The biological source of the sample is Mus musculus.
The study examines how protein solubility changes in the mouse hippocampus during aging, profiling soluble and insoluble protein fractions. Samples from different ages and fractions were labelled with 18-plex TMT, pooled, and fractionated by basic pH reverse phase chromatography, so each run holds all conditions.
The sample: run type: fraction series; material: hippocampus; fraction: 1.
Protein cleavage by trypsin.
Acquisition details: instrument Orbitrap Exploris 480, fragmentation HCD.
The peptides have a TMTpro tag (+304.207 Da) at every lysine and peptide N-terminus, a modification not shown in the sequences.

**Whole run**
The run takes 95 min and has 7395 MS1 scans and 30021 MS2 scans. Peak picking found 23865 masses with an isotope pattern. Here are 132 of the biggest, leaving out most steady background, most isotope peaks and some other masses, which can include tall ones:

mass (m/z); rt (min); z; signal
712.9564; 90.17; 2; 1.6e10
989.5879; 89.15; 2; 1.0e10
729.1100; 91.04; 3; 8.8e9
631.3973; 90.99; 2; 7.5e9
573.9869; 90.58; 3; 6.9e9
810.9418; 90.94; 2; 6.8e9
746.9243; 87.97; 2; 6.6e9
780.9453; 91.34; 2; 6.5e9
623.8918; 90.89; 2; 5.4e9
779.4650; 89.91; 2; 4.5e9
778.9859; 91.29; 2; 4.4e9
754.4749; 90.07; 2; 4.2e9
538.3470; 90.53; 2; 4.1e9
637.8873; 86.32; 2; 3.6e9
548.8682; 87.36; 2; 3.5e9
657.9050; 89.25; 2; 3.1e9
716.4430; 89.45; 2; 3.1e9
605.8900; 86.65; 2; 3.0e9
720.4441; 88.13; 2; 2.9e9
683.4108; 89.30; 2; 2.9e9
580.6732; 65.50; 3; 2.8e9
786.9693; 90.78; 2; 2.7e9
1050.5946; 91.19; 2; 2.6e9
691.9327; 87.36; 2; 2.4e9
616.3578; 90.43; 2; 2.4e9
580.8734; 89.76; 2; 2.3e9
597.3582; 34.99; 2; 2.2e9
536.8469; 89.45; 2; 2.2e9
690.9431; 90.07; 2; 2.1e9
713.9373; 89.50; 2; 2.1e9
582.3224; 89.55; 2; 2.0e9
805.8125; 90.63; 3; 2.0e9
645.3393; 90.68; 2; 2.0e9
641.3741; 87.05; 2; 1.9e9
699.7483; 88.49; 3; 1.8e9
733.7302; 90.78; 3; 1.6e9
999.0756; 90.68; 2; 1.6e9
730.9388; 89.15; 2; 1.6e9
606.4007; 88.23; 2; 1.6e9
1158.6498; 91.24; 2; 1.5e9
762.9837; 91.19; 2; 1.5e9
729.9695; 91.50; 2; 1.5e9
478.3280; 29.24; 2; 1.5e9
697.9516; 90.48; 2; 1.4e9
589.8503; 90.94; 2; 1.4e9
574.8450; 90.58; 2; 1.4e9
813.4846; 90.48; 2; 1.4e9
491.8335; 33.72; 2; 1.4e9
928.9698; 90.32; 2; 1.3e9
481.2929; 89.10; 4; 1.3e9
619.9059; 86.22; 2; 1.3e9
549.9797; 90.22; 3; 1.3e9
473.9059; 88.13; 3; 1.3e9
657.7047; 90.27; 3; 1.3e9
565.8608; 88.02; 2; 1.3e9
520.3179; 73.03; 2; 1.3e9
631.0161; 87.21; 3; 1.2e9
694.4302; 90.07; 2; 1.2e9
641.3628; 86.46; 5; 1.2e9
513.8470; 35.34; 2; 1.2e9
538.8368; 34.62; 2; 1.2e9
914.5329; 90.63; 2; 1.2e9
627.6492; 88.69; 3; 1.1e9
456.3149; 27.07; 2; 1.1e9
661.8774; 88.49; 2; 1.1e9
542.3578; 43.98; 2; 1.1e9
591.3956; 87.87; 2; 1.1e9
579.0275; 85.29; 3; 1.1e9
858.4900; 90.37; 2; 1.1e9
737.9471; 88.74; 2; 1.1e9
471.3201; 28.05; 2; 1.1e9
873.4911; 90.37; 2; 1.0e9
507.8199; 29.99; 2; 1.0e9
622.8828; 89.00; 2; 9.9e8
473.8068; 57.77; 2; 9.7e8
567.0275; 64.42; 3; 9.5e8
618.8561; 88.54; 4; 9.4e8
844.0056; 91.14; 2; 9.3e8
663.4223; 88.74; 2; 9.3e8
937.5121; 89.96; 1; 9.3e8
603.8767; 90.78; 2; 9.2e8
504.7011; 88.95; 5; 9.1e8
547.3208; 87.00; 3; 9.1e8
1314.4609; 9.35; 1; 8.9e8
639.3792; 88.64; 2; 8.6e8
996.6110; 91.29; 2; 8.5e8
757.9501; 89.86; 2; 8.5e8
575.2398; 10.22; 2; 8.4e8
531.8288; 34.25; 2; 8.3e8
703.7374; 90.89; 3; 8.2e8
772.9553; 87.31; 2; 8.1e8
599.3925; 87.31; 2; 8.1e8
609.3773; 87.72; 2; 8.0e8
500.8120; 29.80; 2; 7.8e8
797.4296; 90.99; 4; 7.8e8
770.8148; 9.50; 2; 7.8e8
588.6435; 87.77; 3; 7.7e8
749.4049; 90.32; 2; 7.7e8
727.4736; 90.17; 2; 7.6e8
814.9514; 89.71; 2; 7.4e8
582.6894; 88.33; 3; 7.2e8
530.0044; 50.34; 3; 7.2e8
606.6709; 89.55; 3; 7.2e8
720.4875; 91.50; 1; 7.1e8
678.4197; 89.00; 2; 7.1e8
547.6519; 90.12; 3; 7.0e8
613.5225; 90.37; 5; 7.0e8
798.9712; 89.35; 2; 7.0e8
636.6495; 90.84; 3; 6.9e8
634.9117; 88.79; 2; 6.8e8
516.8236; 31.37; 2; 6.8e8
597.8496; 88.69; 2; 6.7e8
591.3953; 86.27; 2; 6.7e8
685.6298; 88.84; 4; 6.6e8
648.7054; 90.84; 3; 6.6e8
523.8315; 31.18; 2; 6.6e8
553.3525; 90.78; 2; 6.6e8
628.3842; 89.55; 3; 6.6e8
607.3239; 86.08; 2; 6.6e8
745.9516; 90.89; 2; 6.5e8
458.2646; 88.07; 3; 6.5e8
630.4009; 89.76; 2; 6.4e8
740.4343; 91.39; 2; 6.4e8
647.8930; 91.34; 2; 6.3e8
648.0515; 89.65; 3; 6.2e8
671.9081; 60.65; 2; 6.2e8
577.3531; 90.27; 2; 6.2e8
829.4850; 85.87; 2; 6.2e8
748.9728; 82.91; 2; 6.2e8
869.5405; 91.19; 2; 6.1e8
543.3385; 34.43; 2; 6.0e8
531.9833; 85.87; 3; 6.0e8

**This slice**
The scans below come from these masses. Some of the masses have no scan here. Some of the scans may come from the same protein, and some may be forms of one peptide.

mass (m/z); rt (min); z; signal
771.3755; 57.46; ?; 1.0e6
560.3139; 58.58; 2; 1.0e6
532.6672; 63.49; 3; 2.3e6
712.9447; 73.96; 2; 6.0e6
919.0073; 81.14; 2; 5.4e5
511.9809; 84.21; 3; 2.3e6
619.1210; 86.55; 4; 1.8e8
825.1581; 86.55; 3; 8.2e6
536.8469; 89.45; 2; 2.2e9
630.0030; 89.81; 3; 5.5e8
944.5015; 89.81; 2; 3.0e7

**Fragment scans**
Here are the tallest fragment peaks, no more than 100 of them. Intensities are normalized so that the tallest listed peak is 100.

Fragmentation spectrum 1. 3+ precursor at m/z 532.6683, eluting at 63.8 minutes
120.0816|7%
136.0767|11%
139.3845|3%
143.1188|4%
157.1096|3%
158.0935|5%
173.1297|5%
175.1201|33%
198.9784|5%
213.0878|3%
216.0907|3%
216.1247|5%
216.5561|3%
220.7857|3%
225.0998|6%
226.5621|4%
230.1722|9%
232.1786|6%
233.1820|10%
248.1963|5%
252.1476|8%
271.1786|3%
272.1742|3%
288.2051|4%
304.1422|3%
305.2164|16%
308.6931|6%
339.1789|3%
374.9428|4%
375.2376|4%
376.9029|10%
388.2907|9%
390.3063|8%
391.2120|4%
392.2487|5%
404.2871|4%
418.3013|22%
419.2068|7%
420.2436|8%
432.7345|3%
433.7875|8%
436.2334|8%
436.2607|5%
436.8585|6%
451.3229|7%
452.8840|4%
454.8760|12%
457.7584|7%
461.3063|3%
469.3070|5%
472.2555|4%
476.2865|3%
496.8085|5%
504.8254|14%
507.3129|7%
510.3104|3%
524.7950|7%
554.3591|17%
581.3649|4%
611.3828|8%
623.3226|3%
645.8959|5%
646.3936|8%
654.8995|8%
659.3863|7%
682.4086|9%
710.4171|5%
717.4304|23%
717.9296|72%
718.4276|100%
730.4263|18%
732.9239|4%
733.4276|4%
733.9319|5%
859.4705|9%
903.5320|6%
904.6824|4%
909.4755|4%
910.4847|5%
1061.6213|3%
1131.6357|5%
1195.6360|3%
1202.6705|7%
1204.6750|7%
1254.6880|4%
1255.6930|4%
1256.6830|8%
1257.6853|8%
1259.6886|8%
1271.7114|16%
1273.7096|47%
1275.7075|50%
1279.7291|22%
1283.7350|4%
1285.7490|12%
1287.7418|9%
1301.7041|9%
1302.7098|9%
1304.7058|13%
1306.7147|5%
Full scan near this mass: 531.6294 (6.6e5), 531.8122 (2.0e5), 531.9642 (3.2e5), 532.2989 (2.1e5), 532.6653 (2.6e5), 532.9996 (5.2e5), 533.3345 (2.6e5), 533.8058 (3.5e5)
Putative IDs: {"KEAAVNSLR": 0.99}
Protein: Centrosomal protein of 131 kDa (Cep131, Q62036)
Ions assigned:
y1 175.1201
y2 288.2051
y3 375.2376
y6 659.3863
y7 730.4263
y8 859.4705
b2(2+) 433.7875
b3(2+) 469.3070
b4(2+) 504.8254
b5(2+) 554.3591
b6(2+) 611.3828
b7(2+) 654.8995
y1-18 157.1096
y1-17 158.0935
y2-17 271.1786
y4-17 472.2555
b7-18(2+) 645.8959
tag ion 305.2164

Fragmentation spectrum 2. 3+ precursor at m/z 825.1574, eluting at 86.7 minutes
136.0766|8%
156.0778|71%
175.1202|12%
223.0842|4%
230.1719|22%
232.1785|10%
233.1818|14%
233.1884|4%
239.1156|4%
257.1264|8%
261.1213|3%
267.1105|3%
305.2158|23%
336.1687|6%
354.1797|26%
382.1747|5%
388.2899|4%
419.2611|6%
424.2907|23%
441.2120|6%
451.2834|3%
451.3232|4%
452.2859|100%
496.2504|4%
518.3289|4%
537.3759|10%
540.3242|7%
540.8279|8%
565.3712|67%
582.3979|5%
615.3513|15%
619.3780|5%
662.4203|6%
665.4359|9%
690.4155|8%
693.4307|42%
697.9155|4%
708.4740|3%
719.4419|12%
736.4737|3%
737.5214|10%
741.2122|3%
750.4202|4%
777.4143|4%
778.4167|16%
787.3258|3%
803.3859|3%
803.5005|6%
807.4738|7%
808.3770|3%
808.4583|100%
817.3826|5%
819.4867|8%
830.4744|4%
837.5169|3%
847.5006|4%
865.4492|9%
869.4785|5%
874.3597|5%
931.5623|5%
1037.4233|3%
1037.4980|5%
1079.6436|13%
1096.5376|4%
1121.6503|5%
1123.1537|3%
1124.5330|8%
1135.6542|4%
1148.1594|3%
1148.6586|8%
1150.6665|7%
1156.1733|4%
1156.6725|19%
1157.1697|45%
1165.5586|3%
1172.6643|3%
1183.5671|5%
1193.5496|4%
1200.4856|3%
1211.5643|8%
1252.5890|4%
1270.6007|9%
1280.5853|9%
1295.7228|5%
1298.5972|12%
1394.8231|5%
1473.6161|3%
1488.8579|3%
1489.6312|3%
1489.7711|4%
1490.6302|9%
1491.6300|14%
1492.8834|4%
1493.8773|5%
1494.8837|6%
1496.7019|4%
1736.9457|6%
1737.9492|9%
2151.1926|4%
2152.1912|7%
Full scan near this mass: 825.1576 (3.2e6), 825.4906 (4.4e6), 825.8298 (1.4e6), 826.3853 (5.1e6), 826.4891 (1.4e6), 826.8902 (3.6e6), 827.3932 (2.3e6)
Putative IDs: {"KGPSTVTDLEETKR": 0.90}
Protein: AP-2 complex subunit alpha-2 (Ap2a2, P17427)
Ions assigned:
y1 175.1202
y3 708.4740
y4 837.5169
y4(2+) 419.2611
y6 1079.6436
y6(2+) 540.3242
y8 1295.7228
y13 1736.9457
b1 737.5214
b8 1394.8231
b8(2+) 697.9155
parent-17(3+) 819.4867
tag ion 305.2158
y6(2+) iso1 540.8279
y13 iso1 1737.9492
Probable second peptide in the scan: NVTAIQGPGGK (2+, m/z 825.50): y1 451.3232, b2 518.3289, b3 619.3780, y4 662.4203, b4 690.4155, y5 719.4419, b5 803.5005, y6 847.5006, b6 931.5623

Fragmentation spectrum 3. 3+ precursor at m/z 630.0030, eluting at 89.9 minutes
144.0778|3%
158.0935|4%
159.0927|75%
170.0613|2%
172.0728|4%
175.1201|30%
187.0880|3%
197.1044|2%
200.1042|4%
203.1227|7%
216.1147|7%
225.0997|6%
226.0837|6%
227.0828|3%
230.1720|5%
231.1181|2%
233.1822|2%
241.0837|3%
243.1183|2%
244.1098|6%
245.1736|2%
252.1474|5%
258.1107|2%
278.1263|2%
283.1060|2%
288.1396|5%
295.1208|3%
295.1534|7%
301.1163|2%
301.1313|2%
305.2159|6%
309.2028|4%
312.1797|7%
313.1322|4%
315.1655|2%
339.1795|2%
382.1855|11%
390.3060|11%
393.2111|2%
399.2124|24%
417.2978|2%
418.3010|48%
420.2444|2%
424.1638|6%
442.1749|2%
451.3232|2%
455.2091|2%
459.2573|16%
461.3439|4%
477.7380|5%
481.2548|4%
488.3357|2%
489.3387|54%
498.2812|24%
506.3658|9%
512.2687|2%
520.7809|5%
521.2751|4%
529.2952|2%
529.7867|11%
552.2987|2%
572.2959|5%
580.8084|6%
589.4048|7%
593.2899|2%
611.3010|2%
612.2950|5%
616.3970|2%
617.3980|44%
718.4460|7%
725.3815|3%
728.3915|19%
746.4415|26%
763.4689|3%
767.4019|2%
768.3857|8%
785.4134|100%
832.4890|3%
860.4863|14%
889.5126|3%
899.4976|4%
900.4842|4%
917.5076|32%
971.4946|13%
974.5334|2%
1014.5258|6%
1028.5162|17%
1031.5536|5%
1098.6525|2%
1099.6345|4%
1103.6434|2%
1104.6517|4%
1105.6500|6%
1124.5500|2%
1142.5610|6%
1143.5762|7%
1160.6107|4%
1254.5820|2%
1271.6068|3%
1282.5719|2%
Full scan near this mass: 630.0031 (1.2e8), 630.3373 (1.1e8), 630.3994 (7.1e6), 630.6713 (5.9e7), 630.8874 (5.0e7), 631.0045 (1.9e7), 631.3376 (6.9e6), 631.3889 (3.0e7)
Putative IDs: {"LAQENGWGVMVSHR": 0.99}
Protein: Gamma-enolase (Eno2, P17183)
Ions assigned:
y1 175.1201
y2 312.1797
y3 399.2124
y4 498.2812
y5(2+) 315.1655
y6 728.3915
y7 785.4134
y7(2+) 393.2111
y8 971.4946
y9 1028.5162
y10 1142.5610
y11 1271.6068
b1 418.3010
b2 489.3387
b3 617.3980
b4 746.4415
b5 860.4863
b6 917.5076
b8 1160.6107
y1-17 158.0935
y2-17 295.1534
y3-17 382.1855
y4-17 481.2548
y5-17 612.2950
y7-18 767.4019
y7-17 768.3857
y8-17(2+) 477.7380
y10-18 1124.5500
y11-17 1254.5820
b6-18 899.4976
b6-17 900.4842
b8-17 1143.5762
a1 390.3060
a2 461.3439
a3 589.4048
a4 718.4460
a5 832.4890
a6 889.5126
NG-28 internal 144.0778
NG internal 172.0728
SH-28 internal 197.1044
AQ internal 200.1042
VM-28 internal 203.1227
GW-28 internal 216.1147
SH internal 225.0997
VM internal 231.1181
GW internal 244.1098
QE internal 258.1107
ENG-18 internal 283.1060
GVM internal 288.1396
ENG internal 301.1163
GWG internal 301.1313
MVSH internal 455.2091
W immonium 159.0927
tag ion 305.2159

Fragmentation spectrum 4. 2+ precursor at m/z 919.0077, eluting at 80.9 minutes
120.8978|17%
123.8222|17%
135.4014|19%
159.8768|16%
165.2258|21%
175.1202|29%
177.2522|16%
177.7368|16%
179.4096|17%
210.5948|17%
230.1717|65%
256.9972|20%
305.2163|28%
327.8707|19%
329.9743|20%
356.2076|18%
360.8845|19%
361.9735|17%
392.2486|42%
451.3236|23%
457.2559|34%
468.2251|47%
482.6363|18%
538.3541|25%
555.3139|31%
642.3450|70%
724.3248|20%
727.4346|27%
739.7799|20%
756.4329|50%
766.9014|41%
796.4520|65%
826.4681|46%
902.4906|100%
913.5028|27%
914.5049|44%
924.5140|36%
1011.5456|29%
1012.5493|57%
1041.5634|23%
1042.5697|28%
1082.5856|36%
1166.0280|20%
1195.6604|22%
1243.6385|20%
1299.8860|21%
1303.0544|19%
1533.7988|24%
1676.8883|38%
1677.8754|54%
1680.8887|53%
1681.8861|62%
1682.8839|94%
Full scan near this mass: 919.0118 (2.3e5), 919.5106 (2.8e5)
Putative IDs: {"SYSLASGAGGSGSK": 0.99}
Protein: Ras-related protein Rab-40C (Rab40c, Q8VHQ4)
Ions assigned:
y1 451.3236
y2 538.3541
y6 796.4520
y8 924.5140
y9 1011.5456
y10 1082.5856
y11 1195.6604
b1 392.2486
b2 555.3139
b3 642.3450
b5 826.4681
b6 913.5028
b8 1041.5634
tag ion 305.2163
b8 iso1 1042.5697

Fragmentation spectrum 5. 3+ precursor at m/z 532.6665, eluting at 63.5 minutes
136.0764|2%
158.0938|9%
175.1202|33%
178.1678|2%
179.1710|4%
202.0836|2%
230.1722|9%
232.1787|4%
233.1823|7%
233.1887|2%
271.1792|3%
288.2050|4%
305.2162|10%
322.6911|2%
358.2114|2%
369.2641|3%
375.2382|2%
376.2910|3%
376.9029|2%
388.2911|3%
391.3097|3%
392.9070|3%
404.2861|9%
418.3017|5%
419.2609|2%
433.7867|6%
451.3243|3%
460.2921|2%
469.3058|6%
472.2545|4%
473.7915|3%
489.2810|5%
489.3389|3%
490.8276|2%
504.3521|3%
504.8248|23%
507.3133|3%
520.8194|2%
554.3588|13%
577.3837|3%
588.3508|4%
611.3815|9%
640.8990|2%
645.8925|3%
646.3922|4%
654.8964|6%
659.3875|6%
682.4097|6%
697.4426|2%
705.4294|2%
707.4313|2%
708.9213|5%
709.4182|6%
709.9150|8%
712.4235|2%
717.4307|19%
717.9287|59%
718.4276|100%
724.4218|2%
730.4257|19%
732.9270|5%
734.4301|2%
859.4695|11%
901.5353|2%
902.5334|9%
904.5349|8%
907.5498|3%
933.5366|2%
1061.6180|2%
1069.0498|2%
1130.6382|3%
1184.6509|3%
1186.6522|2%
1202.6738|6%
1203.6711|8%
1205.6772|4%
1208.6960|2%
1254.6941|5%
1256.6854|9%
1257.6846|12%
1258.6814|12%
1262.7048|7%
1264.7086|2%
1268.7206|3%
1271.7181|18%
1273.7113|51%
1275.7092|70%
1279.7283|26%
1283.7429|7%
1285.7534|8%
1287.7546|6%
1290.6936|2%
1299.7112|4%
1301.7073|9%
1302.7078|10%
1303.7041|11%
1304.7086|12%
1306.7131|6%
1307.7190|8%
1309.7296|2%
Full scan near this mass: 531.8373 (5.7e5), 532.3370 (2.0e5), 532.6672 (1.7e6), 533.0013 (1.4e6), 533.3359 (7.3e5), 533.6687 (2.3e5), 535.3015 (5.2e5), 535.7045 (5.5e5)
The same precursor as scan 1 and at about the same time. Shared peaks include that scan's b6(2+), b7(2+), y1, y2, y3, y6, y7 and y8.
Putative IDs: {"KEAAVNSLR": 0.99}
Protein: Centrosomal protein of 131 kDa (Cep131, Q62036)
Ions assigned:
y1 175.1202
y2 288.2050
y3 375.2382
y4 489.2810
y5 588.3508
y6 659.3875
y7 730.4257
y8 859.4695
b1(2+) 369.2641
b2(2+) 433.7867
b3(2+) 469.3058
b4(2+) 504.8248
b5(2+) 554.3588
b6(2+) 611.3815
b7(2+) 654.8964
y1-17 158.0938
y2-17 271.1792
y3-17 358.2114
y4-17 472.2545
b7-18(2+) 645.8925
tag ion 305.2162
b7-18(2+) iso1 646.3922

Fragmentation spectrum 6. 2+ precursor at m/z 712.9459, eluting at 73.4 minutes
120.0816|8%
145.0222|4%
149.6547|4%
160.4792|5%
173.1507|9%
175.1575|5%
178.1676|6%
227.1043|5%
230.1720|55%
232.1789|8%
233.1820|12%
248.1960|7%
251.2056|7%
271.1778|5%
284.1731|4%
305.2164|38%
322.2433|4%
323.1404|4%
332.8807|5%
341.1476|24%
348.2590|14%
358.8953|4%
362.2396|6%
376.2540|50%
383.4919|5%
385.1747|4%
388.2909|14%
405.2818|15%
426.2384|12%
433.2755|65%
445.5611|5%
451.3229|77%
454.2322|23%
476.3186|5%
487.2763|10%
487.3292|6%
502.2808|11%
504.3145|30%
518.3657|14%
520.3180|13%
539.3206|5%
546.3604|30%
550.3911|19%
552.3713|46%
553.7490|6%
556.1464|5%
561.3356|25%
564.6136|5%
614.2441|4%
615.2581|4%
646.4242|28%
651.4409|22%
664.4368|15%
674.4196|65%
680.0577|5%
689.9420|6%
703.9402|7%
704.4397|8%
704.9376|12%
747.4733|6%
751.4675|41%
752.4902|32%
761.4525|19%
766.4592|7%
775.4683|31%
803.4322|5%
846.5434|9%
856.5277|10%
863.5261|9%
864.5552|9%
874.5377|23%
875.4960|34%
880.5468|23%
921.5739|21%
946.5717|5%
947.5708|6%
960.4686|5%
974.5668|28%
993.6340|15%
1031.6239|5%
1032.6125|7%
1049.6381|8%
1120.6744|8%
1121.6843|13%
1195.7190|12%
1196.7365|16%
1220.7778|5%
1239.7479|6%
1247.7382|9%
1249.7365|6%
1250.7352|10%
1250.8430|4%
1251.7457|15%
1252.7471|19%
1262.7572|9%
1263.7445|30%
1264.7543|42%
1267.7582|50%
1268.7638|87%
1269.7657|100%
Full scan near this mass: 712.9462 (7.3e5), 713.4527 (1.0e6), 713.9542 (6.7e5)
Putative IDs: {"AQGLSNVK": 0.99}
Protein: Methyltransferase-like 26 (Mettl26, Q9DCS2)
Ions assigned:
y1 451.3229
y2 550.3911
y3 664.4368
y4 751.4675
y5 864.5552
y6 921.5739
y7 1049.6381
b1 376.2540
b2 504.3145
b3 561.3356
b4 674.4196
b5 761.4525
b6 875.4960
b7 974.5668
y3-18 646.4242
y5-18 846.5434
y7-18 1031.6239
y7-17 1032.6125
a1 348.2590
a2 476.3186
a7 946.5717
parent-18(2+) 703.9402
tag ion 305.2164
parent-18(2+) iso1 704.4397
parent-18(2+) iso2 704.9376
a7 iso1 947.5708

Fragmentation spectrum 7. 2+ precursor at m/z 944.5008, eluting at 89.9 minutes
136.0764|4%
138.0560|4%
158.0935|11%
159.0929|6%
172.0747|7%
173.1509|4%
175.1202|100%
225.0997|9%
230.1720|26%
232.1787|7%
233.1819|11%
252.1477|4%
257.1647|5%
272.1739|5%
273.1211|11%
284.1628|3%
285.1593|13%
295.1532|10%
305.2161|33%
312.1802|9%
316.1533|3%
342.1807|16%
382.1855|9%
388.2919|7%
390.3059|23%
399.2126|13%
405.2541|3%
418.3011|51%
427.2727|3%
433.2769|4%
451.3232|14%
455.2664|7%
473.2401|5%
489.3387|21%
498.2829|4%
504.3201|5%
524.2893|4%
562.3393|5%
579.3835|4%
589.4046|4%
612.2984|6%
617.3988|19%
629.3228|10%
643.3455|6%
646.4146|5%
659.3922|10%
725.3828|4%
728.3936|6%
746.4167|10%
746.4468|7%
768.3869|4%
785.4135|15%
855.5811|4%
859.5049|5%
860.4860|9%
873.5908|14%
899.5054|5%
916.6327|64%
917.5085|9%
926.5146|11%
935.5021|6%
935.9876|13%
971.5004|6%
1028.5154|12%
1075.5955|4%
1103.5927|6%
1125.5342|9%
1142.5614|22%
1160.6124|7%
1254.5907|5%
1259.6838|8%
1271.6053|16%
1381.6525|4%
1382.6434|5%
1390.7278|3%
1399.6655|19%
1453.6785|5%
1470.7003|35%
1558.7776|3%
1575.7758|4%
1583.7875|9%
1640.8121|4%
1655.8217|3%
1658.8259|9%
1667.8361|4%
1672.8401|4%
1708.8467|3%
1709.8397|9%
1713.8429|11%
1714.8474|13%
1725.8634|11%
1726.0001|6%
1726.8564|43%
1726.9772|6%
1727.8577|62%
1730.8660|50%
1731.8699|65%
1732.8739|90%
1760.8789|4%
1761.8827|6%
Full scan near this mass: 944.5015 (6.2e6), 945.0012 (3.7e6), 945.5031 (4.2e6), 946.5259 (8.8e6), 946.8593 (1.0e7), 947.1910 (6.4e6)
The same neutral mass as scan 3, in a different charge state and at about the same time. The peaks in common include that scan's y3, y4, y6, y7, y8, y9, y10 and y11.
Putative IDs: {"LAQENGWGVMVSHR": 0.99}
Protein: Gamma-enolase (Eno2, P17183)
Ions assigned:
y1 175.1202
y2 312.1802
y3 399.2126
y4 498.2829
y5 629.3228
y6 728.3936
y7 785.4135
y8 971.5004
y9 1028.5154
y10 1142.5614
y11 1271.6053
y12 1399.6655
y13 1470.7003
b1 418.3011
b2 489.3387
b3 617.3988
b4 746.4468
b5 860.4860
b6 917.5085
b7 1103.5927
b8 1160.6124
b9 1259.6838
b10 1390.7278
y1-17 158.0935
y2-17 295.1532
y3-17 382.1855
y5-17 612.2984
y7-17 768.3869
y10-17 1125.5342
y12-18 1381.6525
y12-17 1382.6434
y13-17 1453.6785
b6-18 899.5054
a1 390.3059
a3 589.4046
a7 1075.5955
parent-18(2+) 935.5021
parent-17(2+) 935.9876
NG internal 172.0747
SH internal 225.0997
W immonium 159.0929
tag ion 305.2161

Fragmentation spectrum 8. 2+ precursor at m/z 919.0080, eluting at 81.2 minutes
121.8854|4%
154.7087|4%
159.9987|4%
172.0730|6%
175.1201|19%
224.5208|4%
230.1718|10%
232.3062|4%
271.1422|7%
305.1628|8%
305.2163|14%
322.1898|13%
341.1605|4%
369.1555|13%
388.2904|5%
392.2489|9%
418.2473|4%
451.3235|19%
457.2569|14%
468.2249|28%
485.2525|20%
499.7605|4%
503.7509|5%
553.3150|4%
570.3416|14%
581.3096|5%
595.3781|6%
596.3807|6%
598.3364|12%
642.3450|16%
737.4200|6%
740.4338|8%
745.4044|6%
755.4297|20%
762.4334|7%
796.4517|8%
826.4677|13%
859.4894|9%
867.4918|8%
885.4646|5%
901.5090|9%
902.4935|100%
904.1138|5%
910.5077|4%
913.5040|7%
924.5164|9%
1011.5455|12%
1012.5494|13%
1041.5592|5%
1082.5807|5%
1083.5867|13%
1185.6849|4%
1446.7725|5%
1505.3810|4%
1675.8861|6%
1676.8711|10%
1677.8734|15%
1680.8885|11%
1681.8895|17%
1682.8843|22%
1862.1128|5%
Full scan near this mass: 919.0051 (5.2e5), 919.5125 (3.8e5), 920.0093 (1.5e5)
Same precursor as scan 4 and at about the same time. Shared peaks include scan 4's b5, b6, b8, y1, y6, y8, y9 and y10.
Putative IDs: {"SYSLASGAGGSGSK": 0.99}
Protein: Ras-related protein Rab-40C (Rab40c, Q8VHQ4)
Ions assigned:
y1 451.3235
y3 595.3781
y6 796.4517
y7 867.4918
y8 924.5164
y9 1011.5455
y10 1082.5807
y11(2+) 598.3364
b1 392.2489
b3 642.3450
b4 755.4297
b5 826.4677
b6 913.5040
b8 1041.5592
b4-18 737.4200
tag ion 305.2163
y9 iso1 1012.5494

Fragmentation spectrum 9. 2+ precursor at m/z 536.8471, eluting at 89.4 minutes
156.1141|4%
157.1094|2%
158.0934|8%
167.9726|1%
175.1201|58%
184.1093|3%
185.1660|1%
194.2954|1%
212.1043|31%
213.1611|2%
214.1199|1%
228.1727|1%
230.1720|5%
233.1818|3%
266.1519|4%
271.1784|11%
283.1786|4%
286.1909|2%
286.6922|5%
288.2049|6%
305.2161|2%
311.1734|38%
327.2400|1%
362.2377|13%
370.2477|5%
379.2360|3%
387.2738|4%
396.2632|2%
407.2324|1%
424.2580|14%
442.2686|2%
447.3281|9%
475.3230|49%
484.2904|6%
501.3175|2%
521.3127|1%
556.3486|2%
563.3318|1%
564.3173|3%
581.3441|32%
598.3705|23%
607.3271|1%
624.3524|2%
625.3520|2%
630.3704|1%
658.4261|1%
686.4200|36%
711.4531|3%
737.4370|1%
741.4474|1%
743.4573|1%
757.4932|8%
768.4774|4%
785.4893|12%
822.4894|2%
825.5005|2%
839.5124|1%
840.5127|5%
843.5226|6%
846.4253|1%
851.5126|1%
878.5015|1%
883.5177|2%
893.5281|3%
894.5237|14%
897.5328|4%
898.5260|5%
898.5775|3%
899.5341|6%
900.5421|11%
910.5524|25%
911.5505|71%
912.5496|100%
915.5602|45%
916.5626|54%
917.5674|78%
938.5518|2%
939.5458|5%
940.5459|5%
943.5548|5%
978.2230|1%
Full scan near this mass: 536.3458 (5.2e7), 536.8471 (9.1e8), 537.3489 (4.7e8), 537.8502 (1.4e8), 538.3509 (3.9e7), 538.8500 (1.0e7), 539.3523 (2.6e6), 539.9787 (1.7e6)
Putative IDs: {"GIPNVLR": 0.99}
Protein: Cytochrome b-c1 complex subunit 8 (Uqcrq, Q9CQ69)
Ions assigned:
y1 175.1201
y2 288.2049
y3 387.2738
y4 501.3175
y5 598.3705
y6 711.4531
b1 362.2377
b2 475.3230
b4 686.4200
b5 785.4893
b6 898.5775
y1-18 157.1094
y1-17 158.0934
y2-17 271.1784
y3-17 370.2477
y4-17 484.2904
y5-17 581.3441
a2 447.3281
a4 658.4261
a5 757.4932
PNV internal 311.1734
IPNV internal 424.2580
tag ion 305.2161

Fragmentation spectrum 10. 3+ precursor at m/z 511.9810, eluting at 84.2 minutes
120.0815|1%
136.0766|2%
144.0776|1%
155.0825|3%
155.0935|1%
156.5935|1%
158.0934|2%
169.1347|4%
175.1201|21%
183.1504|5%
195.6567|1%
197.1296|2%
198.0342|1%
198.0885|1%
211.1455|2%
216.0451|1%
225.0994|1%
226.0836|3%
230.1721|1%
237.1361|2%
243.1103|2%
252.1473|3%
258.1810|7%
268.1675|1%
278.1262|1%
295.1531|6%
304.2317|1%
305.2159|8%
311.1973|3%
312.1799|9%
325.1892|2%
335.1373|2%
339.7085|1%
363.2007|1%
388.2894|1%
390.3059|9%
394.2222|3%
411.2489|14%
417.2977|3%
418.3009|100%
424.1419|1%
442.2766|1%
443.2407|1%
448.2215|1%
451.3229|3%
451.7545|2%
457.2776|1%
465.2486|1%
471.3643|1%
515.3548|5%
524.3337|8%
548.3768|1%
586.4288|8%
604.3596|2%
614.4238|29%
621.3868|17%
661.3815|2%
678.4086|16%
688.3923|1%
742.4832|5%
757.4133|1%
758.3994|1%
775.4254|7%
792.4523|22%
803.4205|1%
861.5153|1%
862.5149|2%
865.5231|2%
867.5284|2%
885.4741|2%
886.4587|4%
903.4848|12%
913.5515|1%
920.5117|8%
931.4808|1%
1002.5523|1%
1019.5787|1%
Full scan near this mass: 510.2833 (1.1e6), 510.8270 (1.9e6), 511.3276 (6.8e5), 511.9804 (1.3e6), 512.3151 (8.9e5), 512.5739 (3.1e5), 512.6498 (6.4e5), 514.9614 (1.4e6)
Putative IDs: {"LPVQNGPIVHR": 0.99}
Protein: Synaptojanin-2-binding protein (Synj2bp, Q9D6K5)
Ions assigned:
y1 175.1201
y2 312.1799
y2(2+) 156.5935
y3 411.2489
y4 524.3337
y5 621.3868
y5(2+) 311.1973
y6 678.4086
y6(2+) 339.7085
y7 792.4523
y8 920.5117
y9 1019.5787
b1 418.3009
b2 515.3548
b3 614.4238
b4 742.4832
b6 913.5515
y1-17 158.0934
y2-17 295.1531
y3-17 394.2222
y5-17 604.3596
y6-17 661.3815
y7-17 775.4254
y8-17 903.4848
y9-17 1002.5523
a1 390.3059
a3 586.4288
GP internal 155.0825
PV-28 internal 169.1347
PI-28 internal 183.1504
PV internal 197.1296
PI internal 211.1455
VH internal 237.1361
QN internal 243.1103
GPI internal 268.1675
PVQ internal 325.1892
tag ion 305.2159

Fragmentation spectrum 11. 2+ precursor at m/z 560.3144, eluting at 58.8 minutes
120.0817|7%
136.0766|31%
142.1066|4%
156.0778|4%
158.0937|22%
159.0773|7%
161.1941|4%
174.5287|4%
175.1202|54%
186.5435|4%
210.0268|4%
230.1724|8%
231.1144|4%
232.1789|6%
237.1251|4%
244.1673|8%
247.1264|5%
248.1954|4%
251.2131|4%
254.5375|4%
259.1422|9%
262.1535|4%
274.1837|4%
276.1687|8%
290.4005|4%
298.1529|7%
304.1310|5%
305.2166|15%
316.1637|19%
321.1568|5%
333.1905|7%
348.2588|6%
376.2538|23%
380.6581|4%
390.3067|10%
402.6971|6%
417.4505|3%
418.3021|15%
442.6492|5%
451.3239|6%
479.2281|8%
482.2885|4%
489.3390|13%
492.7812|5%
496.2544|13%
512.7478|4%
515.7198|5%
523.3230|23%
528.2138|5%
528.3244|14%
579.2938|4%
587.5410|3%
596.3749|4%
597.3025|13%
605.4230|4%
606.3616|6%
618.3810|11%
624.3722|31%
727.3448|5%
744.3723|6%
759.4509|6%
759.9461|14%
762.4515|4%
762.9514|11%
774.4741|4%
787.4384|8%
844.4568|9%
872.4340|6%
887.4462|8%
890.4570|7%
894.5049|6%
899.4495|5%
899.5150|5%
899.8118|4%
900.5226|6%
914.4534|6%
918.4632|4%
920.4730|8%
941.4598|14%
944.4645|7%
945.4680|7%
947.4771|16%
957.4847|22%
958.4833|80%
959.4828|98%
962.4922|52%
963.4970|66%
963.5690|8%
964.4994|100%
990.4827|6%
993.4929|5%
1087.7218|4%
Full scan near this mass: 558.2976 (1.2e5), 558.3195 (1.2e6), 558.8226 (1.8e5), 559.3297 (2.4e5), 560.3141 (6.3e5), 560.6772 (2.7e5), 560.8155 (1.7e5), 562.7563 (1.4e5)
Putative IDs: {"AFTYGTR": 0.99}
Protein: Anoctamin-10 (Ano10, Q8BH79)
Ions assigned:
y1 175.1202
y2 276.1687
y3 333.1905
y4 496.2544
y5 597.3025
y6 744.3723
b1 376.2538
b2 523.3230
b3 624.3722
b4 787.4384
b5 844.4568
y1-17 158.0937
y2-17 259.1422
y3-17 316.1637
y4-17 479.2281
y5-18 579.2938
y6-17 727.3448
b3-18 606.3616
a1 348.2588
a3 596.3749
F immonium 120.0817
Y immonium 136.0766
tag ion 305.2166

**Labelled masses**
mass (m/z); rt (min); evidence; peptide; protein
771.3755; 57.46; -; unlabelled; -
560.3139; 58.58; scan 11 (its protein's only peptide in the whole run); AFTYGTR; Ano10 (rests on one peptide)
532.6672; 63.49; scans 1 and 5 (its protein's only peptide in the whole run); KEAAVNSLR; Cep131 (rests on one peptide)
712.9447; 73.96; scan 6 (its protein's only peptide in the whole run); AQGLSNVK; Mettl26 (rests on one peptide)
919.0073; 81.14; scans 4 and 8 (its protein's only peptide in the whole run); SYSLASGAGGSGSK; Rab40c (rests on one peptide)
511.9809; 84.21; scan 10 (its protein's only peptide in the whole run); LPVQNGPIVHR; Synj2bp (rests on one peptide)
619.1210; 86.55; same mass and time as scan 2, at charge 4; KGPSTVTDLEETKR; Ap2a2
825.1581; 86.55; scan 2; KGPSTVTDLEETKR; Ap2a2
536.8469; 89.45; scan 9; GIPNVLR; Uqcrq
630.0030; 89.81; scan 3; LAQENGWGVMVSHR; Eno2
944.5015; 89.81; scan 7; LAQENGWGVMVSHR; Eno2